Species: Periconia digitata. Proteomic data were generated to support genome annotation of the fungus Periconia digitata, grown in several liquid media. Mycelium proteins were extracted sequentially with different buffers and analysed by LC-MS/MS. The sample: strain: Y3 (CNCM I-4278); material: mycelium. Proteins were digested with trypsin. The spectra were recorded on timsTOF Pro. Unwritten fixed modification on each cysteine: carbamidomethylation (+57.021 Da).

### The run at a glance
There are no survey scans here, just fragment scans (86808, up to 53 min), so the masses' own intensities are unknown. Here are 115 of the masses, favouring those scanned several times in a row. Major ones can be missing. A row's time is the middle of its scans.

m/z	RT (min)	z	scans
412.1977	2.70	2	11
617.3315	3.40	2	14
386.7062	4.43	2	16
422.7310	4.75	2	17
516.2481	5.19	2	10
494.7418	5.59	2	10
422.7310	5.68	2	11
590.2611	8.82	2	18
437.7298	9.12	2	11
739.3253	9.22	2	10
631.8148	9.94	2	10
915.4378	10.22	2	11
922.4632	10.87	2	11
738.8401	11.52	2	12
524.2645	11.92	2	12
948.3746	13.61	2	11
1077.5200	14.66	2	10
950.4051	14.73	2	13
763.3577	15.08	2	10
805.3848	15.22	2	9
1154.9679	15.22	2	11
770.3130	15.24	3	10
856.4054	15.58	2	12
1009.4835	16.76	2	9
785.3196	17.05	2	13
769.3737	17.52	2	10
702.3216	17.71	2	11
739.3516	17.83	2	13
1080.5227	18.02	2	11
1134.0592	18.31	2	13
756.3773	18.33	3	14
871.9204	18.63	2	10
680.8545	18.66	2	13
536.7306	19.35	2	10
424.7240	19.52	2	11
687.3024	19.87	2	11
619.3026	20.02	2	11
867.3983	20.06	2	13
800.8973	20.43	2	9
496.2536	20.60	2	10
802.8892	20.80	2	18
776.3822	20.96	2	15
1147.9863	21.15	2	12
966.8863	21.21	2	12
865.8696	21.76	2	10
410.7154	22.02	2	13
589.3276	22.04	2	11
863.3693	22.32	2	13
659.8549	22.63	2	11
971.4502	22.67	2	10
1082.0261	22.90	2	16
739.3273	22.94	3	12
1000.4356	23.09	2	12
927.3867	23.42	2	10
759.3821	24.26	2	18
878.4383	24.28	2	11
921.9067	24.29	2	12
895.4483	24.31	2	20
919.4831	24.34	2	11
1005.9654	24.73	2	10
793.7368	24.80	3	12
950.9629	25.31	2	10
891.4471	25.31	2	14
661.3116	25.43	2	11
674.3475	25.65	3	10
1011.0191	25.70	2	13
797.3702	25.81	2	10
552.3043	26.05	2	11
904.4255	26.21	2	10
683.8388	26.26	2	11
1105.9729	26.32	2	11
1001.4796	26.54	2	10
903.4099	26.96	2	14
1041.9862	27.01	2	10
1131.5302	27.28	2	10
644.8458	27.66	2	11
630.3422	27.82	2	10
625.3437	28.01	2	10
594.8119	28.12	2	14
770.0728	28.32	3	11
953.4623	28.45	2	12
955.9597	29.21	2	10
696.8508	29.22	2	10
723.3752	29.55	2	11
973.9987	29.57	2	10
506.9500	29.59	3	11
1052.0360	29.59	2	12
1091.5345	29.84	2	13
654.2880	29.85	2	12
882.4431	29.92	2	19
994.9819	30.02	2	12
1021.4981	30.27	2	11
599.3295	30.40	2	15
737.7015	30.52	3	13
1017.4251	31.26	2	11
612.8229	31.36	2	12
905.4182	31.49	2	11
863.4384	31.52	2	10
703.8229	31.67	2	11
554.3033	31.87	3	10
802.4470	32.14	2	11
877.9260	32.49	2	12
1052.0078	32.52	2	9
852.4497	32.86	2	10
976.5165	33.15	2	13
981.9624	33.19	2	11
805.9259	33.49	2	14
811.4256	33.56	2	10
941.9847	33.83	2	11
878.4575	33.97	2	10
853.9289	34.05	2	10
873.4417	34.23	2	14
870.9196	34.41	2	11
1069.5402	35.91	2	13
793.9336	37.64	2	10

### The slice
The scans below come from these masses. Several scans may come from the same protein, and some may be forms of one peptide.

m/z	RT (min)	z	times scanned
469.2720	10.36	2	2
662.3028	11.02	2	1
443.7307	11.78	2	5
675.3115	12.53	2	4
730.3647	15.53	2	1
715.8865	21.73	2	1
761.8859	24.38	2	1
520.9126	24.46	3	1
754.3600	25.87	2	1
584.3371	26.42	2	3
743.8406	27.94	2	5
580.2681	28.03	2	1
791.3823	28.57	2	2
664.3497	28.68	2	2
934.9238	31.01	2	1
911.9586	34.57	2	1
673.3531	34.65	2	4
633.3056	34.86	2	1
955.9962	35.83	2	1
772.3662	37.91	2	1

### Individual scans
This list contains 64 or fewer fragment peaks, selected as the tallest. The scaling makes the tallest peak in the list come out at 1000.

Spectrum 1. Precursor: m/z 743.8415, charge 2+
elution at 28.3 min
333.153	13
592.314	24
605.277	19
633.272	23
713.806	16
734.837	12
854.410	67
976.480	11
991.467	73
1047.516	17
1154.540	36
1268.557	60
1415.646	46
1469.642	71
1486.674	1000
Peptide matches:
1) AFNYHFDNGVFR | 99%
Ions assigned:
* 1486.674 = precursor
* 991.467 = y8
* 854.410 = y7
* 1268.557 = y10
* 1415.646 = y11
* 1154.540 = y9
* 592.314 = y5
* 633.272 = b5
* 605.277 = a5
* 333.153 = b3
* 734.837 = precursor-H2O++

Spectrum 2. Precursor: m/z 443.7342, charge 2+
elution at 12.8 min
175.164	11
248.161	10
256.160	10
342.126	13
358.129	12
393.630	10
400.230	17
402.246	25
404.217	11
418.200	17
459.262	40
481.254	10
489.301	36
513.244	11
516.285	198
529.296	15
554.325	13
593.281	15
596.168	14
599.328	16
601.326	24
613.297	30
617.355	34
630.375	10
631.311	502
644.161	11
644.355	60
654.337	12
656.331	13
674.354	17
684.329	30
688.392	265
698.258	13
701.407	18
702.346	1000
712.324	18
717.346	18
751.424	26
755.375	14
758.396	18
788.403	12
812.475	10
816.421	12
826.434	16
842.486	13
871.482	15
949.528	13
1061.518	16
Peptide matches:
1) ALADGGGLGR | 99%
Ions assigned:
* 702.346 = y8
* 631.311 = y7
* 516.285 = y6
* 459.262 = y5
* 613.297 = y7-H2O
* 684.329 = y8-H2O
* 402.246 = y4
* 256.160 = b3

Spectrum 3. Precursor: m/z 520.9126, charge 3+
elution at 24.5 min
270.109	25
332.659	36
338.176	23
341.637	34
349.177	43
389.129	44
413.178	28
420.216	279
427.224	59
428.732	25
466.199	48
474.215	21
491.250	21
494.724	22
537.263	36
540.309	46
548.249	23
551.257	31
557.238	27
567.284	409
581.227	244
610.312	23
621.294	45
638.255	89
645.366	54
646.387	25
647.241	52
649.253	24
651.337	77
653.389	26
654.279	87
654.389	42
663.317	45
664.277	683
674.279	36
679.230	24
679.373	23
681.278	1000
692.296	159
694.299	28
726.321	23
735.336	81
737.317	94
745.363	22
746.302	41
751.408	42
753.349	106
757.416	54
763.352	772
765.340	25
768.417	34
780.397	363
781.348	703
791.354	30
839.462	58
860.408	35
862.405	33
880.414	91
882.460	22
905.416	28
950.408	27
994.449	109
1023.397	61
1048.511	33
Peptide matches:
1) HNDVDTVVNFASSR | 99%
Ions assigned:
* 763.352 = y7-NH3
* 781.348 = b7
* 664.277 = b6-H2O
* 567.284 = y5
* 780.397 = y7
* 420.216 = y4
* 581.227 = b5
* 994.449 = b9
* 753.349 = a7
* 880.414 = b8
* 466.199 = b4
* 663.317 = y6-H2O
* 349.177 = y3
* 332.659 = y6-NH3++
* 341.637 = b6++
* 862.405 = b8-H2O

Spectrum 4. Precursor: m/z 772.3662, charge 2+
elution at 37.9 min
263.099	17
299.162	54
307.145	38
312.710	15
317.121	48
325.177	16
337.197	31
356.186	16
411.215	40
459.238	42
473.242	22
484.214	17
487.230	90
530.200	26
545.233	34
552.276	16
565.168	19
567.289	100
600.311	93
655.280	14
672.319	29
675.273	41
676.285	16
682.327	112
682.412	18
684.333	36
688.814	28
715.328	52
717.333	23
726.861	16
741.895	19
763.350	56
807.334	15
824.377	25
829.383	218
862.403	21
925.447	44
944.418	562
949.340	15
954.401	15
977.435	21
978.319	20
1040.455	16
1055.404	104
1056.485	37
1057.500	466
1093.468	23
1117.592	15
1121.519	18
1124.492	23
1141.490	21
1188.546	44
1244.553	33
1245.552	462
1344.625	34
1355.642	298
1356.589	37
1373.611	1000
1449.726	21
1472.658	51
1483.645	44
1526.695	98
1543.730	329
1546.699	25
Peptide matches:
1) AVQGMLDFDFICK | 99%
Ions assigned:
* 1373.611 = y11
* 944.418 = y7
* 1057.500 = y8
* 1245.552 = y10
* 829.383 = y6
* 682.327 = y5
* 567.289 = y4
* 600.311 = b6
* 487.230 = b5
* 763.350 = precursor-H2O++
* 715.328 = b7
* 1472.658 = y12
* 1188.546 = y9
* 459.238 = a5
* 307.145 = y2
* 1356.589 = y11-NH3
* 1124.492 = b10
* 862.403 = b8
* 977.435 = b9
* 263.099 = int. DF
* 1040.455 = y8-NH3
* 356.186 = b4

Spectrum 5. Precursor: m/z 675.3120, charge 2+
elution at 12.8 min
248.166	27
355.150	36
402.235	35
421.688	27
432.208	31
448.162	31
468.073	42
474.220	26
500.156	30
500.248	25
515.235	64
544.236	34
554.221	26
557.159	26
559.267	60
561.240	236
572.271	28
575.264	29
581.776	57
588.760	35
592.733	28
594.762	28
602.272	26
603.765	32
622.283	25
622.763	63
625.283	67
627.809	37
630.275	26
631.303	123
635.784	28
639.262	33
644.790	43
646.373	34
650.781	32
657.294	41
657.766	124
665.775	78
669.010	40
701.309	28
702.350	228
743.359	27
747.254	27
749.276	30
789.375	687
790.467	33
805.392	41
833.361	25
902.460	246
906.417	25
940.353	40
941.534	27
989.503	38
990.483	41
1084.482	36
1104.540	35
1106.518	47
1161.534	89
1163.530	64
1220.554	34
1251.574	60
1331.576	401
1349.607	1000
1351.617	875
Peptide matches:
1) TSGDSLSANDNIR | 99%
Ions assigned:
* 789.375 = y7
* 902.460 = y8
* 561.240 = b6
* 702.350 = y6
* 631.303 = y5
* 1161.534 = y11
* 989.503 = y9
* 1104.540 = y10
* 448.162 = b5
* 701.309 = b8-H2O
* 572.271 = y11-H2O++
* 630.275 = b7-H2O
* 833.361 = b9
* 500.248 = y4-NH3

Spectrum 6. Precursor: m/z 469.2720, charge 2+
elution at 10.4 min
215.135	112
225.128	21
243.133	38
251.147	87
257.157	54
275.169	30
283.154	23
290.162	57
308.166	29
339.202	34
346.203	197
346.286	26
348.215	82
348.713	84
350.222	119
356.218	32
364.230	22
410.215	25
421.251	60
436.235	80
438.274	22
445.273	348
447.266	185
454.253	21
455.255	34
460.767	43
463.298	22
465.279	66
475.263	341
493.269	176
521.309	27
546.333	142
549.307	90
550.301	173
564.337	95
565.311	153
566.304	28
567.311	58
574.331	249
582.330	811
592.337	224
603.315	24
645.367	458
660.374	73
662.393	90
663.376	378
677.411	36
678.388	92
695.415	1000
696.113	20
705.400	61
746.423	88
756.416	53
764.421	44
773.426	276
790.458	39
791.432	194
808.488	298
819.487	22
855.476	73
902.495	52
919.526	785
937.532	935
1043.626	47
Peptide matches:
1) EILHVAQK | 99%
Ions assigned:
* 695.415 = y6
* 937.532 = precursor
* 582.330 = y5
* 645.367 = b6-H2O
* 663.376 = b6
* 445.273 = y4
* 475.263 = b4-H2O
* 808.488 = y7
* 773.426 = b7-H2O
* 574.331 = b5-H2O
* 592.337 = b5
* 346.203 = y3
* 791.432 = b7
* 493.269 = b4
* 565.311 = y5-NH3
* 215.135 = a2
* 678.388 = y6-NH3
* 251.147 = int. LH
* 348.215 = y6++
* 465.279 = a4
* 421.251 = int. LHVA
* 257.157 = y2-H2O
* 460.767 = precursor-NH3++
* 243.133 = b2
* 356.218 = b3
* 275.169 = y2
* 308.166 = int. HVA
* 283.154 = y5-NH3++
* 364.230 = int. ILH
* 463.298 = int. ILHV

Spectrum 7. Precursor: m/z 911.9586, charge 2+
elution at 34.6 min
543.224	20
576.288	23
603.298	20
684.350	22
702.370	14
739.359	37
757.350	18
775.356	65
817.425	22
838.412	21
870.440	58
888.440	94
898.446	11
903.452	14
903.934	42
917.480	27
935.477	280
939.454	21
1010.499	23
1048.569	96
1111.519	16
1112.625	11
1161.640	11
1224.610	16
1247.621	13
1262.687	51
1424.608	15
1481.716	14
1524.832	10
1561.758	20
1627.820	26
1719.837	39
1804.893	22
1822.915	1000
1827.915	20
Peptide matches:
1) WGTSETLLPVYQDVSK | 90%
Ions assigned:
* 1822.915 = precursor
* 935.477 = y8
* 1048.569 = y9
* 888.440 = b8
* 775.356 = b7
* 1262.687 = y11
* 739.359 = y6
* 576.288 = y5
* 757.350 = b7-H2O
* 903.452 = precursor-NH3++
* 1247.621 = b11
* 1161.640 = y10

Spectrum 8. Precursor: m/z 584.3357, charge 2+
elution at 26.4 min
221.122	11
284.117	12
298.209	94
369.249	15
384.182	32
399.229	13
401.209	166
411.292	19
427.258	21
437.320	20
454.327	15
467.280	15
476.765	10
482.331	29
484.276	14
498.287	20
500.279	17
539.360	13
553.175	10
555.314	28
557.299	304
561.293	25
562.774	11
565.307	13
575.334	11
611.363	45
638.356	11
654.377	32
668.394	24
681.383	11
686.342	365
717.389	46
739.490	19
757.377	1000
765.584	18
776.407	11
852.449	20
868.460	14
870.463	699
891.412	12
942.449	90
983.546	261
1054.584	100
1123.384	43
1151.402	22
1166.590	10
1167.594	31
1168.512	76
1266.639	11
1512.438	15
Peptide matches:
1) IAIIAEGVPER | 99%
Ions assigned:
* 757.377 = y7
* 870.463 = y8
* 686.342 = y6
* 557.299 = y5
* 983.546 = y9
* 401.209 = y3
* 1054.584 = y10
* 298.209 = b3
* 384.182 = y3-NH3
* 482.331 = b5
* 668.394 = b7
* 852.449 = y8-H2O
* 411.292 = b4
* 500.279 = y4
* 369.249 = int. AIIA
* 575.334 = precursor-H2O++

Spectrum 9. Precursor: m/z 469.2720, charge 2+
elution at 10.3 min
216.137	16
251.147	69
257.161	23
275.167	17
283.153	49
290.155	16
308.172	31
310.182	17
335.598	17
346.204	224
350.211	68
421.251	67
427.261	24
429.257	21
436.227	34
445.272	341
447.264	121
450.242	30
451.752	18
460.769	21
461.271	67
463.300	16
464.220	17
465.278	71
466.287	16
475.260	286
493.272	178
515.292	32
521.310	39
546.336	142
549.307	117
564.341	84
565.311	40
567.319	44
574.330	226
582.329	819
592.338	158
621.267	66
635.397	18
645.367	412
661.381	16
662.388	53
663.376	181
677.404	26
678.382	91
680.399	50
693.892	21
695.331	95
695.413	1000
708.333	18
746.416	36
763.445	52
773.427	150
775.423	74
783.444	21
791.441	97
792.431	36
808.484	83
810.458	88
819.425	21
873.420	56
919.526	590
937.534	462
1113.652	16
The same precursor as scan 6 and at about the same time. Recurring here: scan 6's b4, b5, b6, y2, y3, y4, y5 and y6.
Peptide matches:
1) EILHVAQK | 99%
Ions assigned:
* 695.413 = y6
* 582.329 = y5
* 937.534 = precursor
* 645.367 = b6-H2O
* 445.272 = y4
* 475.260 = b4-H2O
* 574.330 = b5-H2O
* 346.204 = y3
* 663.376 = b6
* 493.272 = b4
* 592.338 = b5
* 773.427 = b7-H2O
* 678.382 = y6-NH3
* 564.341 = a5
* 465.278 = a4
* 251.147 = int. LH
* 421.251 = int. LHVA
* 283.153 = y5-NH3++
* 436.227 = int. HVAQ
* 427.261 = y4-H2O
* 275.167 = y2
* 463.300 = int. ILHV

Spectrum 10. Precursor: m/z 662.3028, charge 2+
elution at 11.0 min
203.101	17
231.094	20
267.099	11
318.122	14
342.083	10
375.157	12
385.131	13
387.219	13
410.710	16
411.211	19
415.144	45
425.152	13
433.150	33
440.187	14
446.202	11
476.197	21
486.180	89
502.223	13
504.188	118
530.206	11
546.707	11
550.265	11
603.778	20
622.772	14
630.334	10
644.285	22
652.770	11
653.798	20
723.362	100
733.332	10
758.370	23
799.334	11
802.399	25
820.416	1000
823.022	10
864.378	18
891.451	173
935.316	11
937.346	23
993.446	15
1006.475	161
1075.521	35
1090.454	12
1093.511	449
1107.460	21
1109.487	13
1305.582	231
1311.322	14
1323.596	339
Peptide matches:
1) TESDAPGTTYGPK | 90%
Ions assigned:
* 820.416 = y8
* 1093.511 = y11
* 1323.596 = precursor
* 891.451 = y9
* 1006.475 = y10
* 504.188 = b5
* 723.362 = y7
* 486.180 = b5-H2O
* 415.144 = b4-H2O
* 433.150 = b4
* 802.399 = y8-H2O
* 476.197 = a5
* 231.094 = b2
* 653.798 = precursor-NH3++
* 203.101 = a2
* 410.710 = y8++
* 318.122 = b3

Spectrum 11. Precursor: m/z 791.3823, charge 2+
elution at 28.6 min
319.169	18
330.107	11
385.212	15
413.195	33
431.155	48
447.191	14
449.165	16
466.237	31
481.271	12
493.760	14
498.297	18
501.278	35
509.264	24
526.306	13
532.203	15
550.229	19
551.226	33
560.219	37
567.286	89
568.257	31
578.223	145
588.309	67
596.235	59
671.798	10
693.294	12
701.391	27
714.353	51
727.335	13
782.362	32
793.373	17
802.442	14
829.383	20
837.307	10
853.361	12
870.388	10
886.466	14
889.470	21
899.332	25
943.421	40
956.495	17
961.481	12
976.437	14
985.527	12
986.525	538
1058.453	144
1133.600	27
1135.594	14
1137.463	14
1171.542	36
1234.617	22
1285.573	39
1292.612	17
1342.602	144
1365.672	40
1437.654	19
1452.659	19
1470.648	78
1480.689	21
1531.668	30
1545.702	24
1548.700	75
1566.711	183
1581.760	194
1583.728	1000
Peptide matches:
1) ESMTFPSTLSPTQR | 99%
Ions assigned:
* 986.525 = y9
* 1581.760 = precursor
* 578.223 = b5-H2O
* 588.309 = y5
* 596.235 = b5
* 431.155 = b4-H2O
* 1365.672 = y12
* 501.278 = y4
* 782.362 = precursor-H2O++
* 701.391 = y6
* 1133.600 = y10
* 889.470 = y8
* 449.165 = b4
* 802.442 = y7
* 976.437 = b9-H2O
* 493.760 = y9++
* 693.294 = b6
* 330.107 = b3-H2O

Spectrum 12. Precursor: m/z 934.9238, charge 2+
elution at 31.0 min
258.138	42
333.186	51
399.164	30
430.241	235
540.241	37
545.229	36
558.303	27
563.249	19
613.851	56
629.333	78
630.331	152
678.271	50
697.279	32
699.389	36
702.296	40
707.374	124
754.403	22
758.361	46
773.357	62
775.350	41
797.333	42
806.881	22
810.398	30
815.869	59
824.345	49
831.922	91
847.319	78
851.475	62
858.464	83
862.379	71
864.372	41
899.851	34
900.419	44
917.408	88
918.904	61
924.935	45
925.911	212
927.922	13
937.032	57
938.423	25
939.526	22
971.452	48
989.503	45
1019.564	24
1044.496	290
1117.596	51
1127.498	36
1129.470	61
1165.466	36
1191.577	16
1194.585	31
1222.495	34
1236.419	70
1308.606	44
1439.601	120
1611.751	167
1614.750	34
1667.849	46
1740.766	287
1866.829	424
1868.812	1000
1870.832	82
Peptide matches:
1) GAEGFTDFGQTEAQPWK | 99%
Ions assigned:
* 1044.496 = y9
* 1740.766 = y15
* 430.241 = y3
* 925.911 = precursor-H2O++
* 1611.751 = y14
* 1439.601 = b14
* 629.333 = y5
* 862.379 = y15-NH3++
* 333.186 = y2
* 678.271 = b7
* 545.229 = b6-H2O
* 1222.495 = b12-H2O
* 558.303 = y4
* 563.249 = b6
* 1191.577 = y10

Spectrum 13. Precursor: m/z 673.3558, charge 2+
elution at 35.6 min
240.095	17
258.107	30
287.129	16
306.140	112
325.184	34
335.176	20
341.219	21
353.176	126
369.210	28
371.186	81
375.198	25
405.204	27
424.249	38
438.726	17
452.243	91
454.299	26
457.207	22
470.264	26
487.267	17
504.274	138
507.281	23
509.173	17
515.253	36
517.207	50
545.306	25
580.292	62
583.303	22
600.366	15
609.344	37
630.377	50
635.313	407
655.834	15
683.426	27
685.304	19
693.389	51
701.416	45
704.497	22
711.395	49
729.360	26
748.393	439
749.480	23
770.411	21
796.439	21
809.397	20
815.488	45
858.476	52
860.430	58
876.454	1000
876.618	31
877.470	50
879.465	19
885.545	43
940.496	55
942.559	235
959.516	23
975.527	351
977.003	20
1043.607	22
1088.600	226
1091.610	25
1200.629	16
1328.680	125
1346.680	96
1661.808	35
Peptide matches:
1) EQLVQLMTDLR | 99%
Ions assigned:
* 876.454 = y7
* 748.393 = y6
* 635.313 = y5
* 975.527 = y8
* 1088.600 = y9
* 504.274 = y4
* 353.176 = b3-H2O
* 452.243 = b4-H2O
* 371.186 = b3
* 693.389 = b6-H2O
* 711.395 = b6
* 258.107 = b2
* 470.264 = b4
* 454.299 = int. LVQL
* 240.095 = b2-H2O
* 438.726 = y7++

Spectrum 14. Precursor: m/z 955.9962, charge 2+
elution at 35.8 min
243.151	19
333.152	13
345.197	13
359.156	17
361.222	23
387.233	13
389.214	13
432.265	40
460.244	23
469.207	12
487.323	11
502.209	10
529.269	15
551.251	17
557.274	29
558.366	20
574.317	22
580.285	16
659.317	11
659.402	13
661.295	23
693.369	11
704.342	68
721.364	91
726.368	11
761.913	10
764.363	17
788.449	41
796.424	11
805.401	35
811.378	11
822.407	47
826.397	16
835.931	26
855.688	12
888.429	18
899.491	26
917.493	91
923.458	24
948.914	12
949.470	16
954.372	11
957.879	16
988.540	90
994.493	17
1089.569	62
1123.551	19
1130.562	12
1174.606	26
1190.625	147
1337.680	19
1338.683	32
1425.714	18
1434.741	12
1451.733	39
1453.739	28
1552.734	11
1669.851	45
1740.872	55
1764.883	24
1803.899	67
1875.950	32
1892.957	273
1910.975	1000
Peptide matches:
1) GLAFANFTTAEETAQVIK | 99%
Ions assigned:
* 1910.975 = precursor
* 1190.625 = y11
* 917.493 = y8
* 721.364 = b7
* 988.540 = y9
* 704.342 = b7-NH3
* 1089.569 = y10
* 1740.872 = y16
* 822.407 = b8
* 1669.851 = y15
* 788.449 = y7
* 1451.733 = y13
* 805.401 = b8-NH3
* 557.274 = b6-NH3
* 899.491 = y8-H2O
* 923.458 = b9
* 1764.883 = b17
* 361.222 = a4
* 558.366 = y5
* 1123.551 = b11
* 1337.680 = y12
* 994.493 = b10
* 389.214 = b4
* 659.402 = y6
* 333.152 = int. FAN
* 726.368 = y13++
* 693.369 = a7
* 1552.734 = b15
* 487.323 = y4

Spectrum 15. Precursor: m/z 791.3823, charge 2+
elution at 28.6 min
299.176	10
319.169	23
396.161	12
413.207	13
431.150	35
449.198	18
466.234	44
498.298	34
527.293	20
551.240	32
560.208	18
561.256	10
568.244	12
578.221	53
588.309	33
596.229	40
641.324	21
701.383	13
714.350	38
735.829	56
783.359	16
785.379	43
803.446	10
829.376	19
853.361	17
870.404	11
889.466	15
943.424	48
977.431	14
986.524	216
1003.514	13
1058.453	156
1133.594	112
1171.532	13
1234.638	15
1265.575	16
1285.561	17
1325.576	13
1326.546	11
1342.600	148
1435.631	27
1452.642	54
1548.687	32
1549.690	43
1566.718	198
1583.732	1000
The same precursor as scan 11 and at about the same time. The peaks in common include that scan's b5, y5, y6, y8, y9 and y10.
Peptide matches:
1) ESMTFPSTLSPTQR | 90%
Ions assigned:
* 986.524 = y9
* 1133.594 = y10
* 578.221 = b5-H2O
* 596.229 = b5
* 588.309 = y5
* 1234.638 = y11
* 889.466 = y8
* 701.383 = y6
* 568.244 = a5

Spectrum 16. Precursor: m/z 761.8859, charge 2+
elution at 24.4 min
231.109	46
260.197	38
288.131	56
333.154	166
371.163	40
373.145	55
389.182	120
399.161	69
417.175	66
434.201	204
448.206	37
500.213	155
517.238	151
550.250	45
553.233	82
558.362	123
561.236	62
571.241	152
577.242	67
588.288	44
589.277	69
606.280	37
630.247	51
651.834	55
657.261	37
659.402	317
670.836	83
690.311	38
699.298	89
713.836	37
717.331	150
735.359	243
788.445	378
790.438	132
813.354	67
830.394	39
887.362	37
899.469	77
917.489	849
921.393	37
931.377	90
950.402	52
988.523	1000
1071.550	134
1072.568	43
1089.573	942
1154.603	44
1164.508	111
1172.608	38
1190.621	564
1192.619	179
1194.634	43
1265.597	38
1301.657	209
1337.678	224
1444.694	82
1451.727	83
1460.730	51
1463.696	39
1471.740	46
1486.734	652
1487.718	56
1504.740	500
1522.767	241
Compared with scan 14, this peptide measures about 388.22 Da lighter. The peaks in common include scan 14's y6, y7, y8, y9, y10, y11, y12 and y13. Moved by the same mass: scan 14's b10 to 606.280 (b6 here), b15 to 1164.508 (b11 here).
Peptide matches:
1) ANFTTAEETAQVIK | 99%
Ions assigned:
* 988.523 = y9
* 1089.573 = y10
* 917.489 = y8
* 1190.621 = y11
* 788.445 = y7
* 659.402 = y6
* 1522.767 = precursor
* 1337.678 = y12
* 434.201 = b4
* 333.154 = b3
* 517.238 = b5-H2O
* 1071.550 = y10-H2O
* 558.362 = y5
* 1164.508 = b11
* 1451.727 = y13
* 899.469 = y8-H2O
* 417.175 = b4-NH3
* 1172.608 = y11-H2O
* 260.197 = y2
* 606.280 = b6

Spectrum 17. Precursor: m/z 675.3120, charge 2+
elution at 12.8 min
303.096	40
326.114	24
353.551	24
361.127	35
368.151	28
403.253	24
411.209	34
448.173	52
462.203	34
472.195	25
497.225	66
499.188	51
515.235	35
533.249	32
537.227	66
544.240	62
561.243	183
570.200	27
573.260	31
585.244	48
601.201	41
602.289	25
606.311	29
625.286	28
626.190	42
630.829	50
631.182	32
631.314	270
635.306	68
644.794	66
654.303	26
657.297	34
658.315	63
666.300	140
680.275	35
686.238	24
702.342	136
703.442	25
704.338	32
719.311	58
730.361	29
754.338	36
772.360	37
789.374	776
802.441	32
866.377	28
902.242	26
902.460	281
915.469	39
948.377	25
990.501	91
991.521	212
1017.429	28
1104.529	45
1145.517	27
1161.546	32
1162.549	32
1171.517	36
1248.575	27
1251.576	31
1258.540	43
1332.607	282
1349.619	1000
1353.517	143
The same precursor as scan 5 and at about the same time. Shared peaks include that scan's b5, b6, y5, y6, y7, y8, y10 and y11.
Peptide matches:
1) TSGDSLSANDNIR | 99%
Ions assigned:
* 1349.619 = precursor
* 789.374 = y7
* 902.460 = y8
* 631.314 = y5
* 561.243 = b6
* 666.300 = precursor-H2O++
* 702.342 = y6
* 544.240 = y10-NH3++
* 719.311 = b8
* 448.173 = b5
* 1104.529 = y10
* 772.360 = y7-NH3
* 361.127 = b4
* 1162.549 = y11 iso1
* 533.249 = a6
* 1161.546 = y11
* 1248.575 = y12
* 948.377 = b10

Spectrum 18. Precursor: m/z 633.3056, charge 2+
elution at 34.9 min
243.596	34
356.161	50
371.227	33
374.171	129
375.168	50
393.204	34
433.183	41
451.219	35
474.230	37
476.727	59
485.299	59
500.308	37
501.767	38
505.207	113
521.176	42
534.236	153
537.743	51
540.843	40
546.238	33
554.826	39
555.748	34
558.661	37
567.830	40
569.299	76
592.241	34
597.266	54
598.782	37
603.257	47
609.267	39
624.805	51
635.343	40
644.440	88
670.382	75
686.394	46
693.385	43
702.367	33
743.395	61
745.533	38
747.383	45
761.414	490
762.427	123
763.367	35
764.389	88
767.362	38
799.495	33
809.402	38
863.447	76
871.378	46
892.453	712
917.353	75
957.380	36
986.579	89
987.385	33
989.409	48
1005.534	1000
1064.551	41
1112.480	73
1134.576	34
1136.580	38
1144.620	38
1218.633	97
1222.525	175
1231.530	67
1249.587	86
Peptide matches:
1) MELMEFPQIK | 99%
Ions assigned:
* 1005.534 = y8
* 892.453 = y7
* 761.414 = y6
* 374.171 = b3
* 505.207 = b4
* 743.395 = y6-H2O
* 485.299 = y4
* 624.805 = precursor-NH3++
* 356.161 = b3-H2O
* 989.409 = b8-NH3
* 1134.576 = y9
* 371.227 = y3-NH3

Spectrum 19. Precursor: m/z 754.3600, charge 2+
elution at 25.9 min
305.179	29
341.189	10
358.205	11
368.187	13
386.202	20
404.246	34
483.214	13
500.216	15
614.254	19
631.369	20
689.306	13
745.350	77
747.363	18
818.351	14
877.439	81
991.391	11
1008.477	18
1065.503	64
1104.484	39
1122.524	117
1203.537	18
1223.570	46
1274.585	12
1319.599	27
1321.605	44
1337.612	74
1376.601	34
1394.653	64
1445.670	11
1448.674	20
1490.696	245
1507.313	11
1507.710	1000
Peptide matches:
1) IGNTGGMMDNIVASK | 99%
Ions assigned:
* 1507.710 = precursor
* 1122.524 = y11
* 877.439 = y8
* 745.350 = precursor-H2O++
* 1337.612 = y13
* 1394.653 = y14
* 1065.503 = y10
* 1223.570 = y12
* 1104.484 = b11
* 1376.601 = y14-H2O
* 404.246 = y4
* 305.179 = y3
* 1319.599 = y13-H2O
* 631.369 = y6
* 386.202 = b4
* 614.254 = b7-NH3
* 1008.477 = y9
* 1203.537 = b12
* 689.306 = y14-NH3++
* 368.187 = b4-H2O
* 483.214 = b6-NH3
* 1274.585 = b13
* 991.391 = b10
* 358.205 = a4

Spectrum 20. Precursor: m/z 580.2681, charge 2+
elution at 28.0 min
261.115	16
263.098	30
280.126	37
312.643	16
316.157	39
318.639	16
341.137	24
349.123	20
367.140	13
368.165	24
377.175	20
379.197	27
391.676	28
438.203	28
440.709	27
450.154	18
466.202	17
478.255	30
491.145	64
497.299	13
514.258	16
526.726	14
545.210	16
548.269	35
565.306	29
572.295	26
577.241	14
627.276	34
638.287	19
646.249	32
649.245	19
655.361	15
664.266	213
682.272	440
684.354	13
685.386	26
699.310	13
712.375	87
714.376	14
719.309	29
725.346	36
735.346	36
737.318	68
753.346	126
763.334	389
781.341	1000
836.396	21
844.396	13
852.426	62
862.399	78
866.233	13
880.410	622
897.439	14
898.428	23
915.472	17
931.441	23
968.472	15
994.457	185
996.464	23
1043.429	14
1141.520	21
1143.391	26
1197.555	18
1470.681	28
Compared with scan 3, this peptide measures about 401.19 Da lighter. Recurring here: that scan's b4, b7, b8 and b9. Moved by the same mass: scan 3's y7 to 379.197 (y3 here).
Peptide matches:
1) HNDVDTVVNF | 99%
Ions assigned:
* 781.341 = b7
* 880.410 = b8
* 682.272 = b6
* 763.334 = b7-H2O
* 664.266 = b6-H2O
* 994.457 = b9
* 753.346 = a7
* 862.399 = b8-H2O
* 280.126 = y2
* 478.255 = y4
* 263.098 = y2-NH3
* 440.709 = b8++
* 379.197 = y3
* 349.123 = b3-H2O
* 466.202 = b4
* 367.140 = b3

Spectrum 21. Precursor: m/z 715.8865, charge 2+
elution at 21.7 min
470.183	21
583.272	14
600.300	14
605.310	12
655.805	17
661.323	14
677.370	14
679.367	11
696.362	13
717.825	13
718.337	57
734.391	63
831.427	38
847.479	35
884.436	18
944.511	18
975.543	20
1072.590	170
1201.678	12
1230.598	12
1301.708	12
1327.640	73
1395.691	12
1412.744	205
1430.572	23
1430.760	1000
Peptide matches:
1) ETKPQIGAGFLNR | 99%
Ions assigned:
* 1072.590 = y10
* 734.391 = y7
* 847.479 = y8
* 975.543 = y9
* 677.370 = y6
* 1301.708 = y12
* 679.367 = b6-H2O

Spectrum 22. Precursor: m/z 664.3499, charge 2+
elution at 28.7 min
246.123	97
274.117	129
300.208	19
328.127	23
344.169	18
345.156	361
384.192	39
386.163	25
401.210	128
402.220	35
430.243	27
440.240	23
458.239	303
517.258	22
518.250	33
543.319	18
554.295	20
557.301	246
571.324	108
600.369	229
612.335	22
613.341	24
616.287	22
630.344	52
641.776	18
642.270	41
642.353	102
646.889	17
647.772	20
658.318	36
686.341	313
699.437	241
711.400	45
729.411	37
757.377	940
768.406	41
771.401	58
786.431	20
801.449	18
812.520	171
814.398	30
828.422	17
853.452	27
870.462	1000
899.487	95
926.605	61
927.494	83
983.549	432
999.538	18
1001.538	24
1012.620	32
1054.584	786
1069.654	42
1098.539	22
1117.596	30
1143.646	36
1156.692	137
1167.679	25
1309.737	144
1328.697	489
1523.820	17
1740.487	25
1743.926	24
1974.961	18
Compared with scan 8, the neutral mass is about 160.03 Da heavier. Shared peaks include scan 8's y3, y5, y6, y7, y8, y9 and y10. Moved by the same mass: that scan's b3 to 458.239 (b4 here), b4 to 571.324 (b5 here), b5 to 642.353 (b6 here), b7 to 828.422 (b8 here).
Peptide matches:
1) CIAIIAEGVPER | 99%
Ions assigned:
* 870.462 = y8
* 757.377 = y7
* 1054.584 = y10
* 983.549 = y9
* 345.156 = b3
* 686.341 = y6
* 458.239 = b4
* 557.301 = y5
* 274.117 = b2
* 401.210 = y3
* 571.324 = b5
* 642.353 = b6
* 246.123 = a2
* 927.494 = b9
* 771.401 = b7
* 430.243 = a4
* 1167.679 = y11
* 828.422 = b8
Another precursor seems to contribute: TASGSLIVGPSIVK/2 at m/z 664.88, with b6 517.258, y6 600.369, b7 630.344, y7 699.437, b8 729.411, b9 786.431, y8 812.520, y11 1069.654, y12 1156.692

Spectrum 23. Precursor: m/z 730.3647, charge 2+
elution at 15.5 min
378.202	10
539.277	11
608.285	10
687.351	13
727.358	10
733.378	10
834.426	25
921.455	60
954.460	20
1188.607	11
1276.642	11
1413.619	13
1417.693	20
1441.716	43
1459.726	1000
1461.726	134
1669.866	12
Peptide matches:
1) SPSGPLSTGGIQGSSK | 90%
Ions assigned:
* 1459.726 = precursor
* 921.455 = y10
* 834.426 = y9
* 1188.607 = y13
* 539.277 = b6
* 727.358 = b8
* 733.378 = y8

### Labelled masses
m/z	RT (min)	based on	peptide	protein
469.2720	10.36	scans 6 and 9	EILHVAQK	ATP citrate synthase (A0A9W4XD58)
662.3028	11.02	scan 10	TESDAPGTTYGPK	Pal1-domain-containing protein (A0A9W4UDT4)
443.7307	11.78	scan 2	ALADGGGLGR	Pal1-domain-containing protein (A0A9W4UDT4)
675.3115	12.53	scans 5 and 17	TSGDSLSANDNIR	ATP citrate synthase (A0A9W4XD58)
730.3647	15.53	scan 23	SPSGPLSTGGIQGSSK	Pal1-domain-containing protein (A0A9W4UDT4)
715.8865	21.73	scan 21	ETKPQIGAGFLNR	Pal1-domain-containing protein (A0A9W4UDT4)
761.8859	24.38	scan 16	ANFTTAEETAQVIK	R3H domain protein (A0A9W4UBQ0)
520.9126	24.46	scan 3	HNDVDTVVNFASSR	ATP citrate synthase (A0A9W4XD58)
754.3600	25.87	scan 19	IGNTGGMMDNIVASK	ATP citrate synthase (A0A9W4XD58)
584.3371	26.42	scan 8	IAIIAEGVPER	ATP citrate synthase (A0A9W4XD58)
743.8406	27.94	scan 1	AFNYHFDNGVFR	R3H domain protein (A0A9W4UBQ0)
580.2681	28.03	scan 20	HNDVDTVVNF	ATP citrate synthase (A0A9W4XD58)
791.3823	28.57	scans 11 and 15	ESMTFPSTLSPTQR	R3H domain protein (A0A9W4UBQ0)
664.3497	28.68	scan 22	CIAIIAEGVPER	ATP citrate synthase (A0A9W4XD58)
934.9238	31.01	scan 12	GAEGFTDFGQTEAQPWK	Pal1-domain-containing protein (A0A9W4UDT4)
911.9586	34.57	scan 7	WGTSETLLPVYQDVSK	ATP citrate synthase (A0A9W4XD58)
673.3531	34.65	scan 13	EQLVQLMTDLR	R3H domain protein (A0A9W4UBQ0)
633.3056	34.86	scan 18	MELMEFPQIK	ATP citrate synthase (A0A9W4XD58)
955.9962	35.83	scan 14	GLAFANFTTAEETAQVIK	R3H domain protein (A0A9W4UBQ0)
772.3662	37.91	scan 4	AVQGMLDFDFICK	ATP citrate synthase (A0A9W4XD58)

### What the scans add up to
- Scans 1, 11, 13, 14, 15 and 16: 5 peptides of R3H domain protein (PDIGIT_LOCUS6421, A0A9W4UBQ0). These scans cover residues 192-202, 208-237 and 359-372 of its 627 residues.
- Scans 2, 10, 12, 21 and 23: 5 peptides of Pal1-domain-containing protein (PDIGIT_LOCUS6213, A0A9W4UDT4). These scans cover residues 320-336, 339-351, 391-400, 435-450 and 509-521 of its 539 residues.
- Scans 3, 4, 5, 6, 7, 8, 9, 17, 18, 19, 20 and 22: 10 peptides of ATP citrate synthase (PDIGIT_LOCUS504, A0A9W4XD58). These scans cover residues 15-27, 60-72, 95-110, 115-128, 135-156, 160-167 and 188-202 of its 666 residues.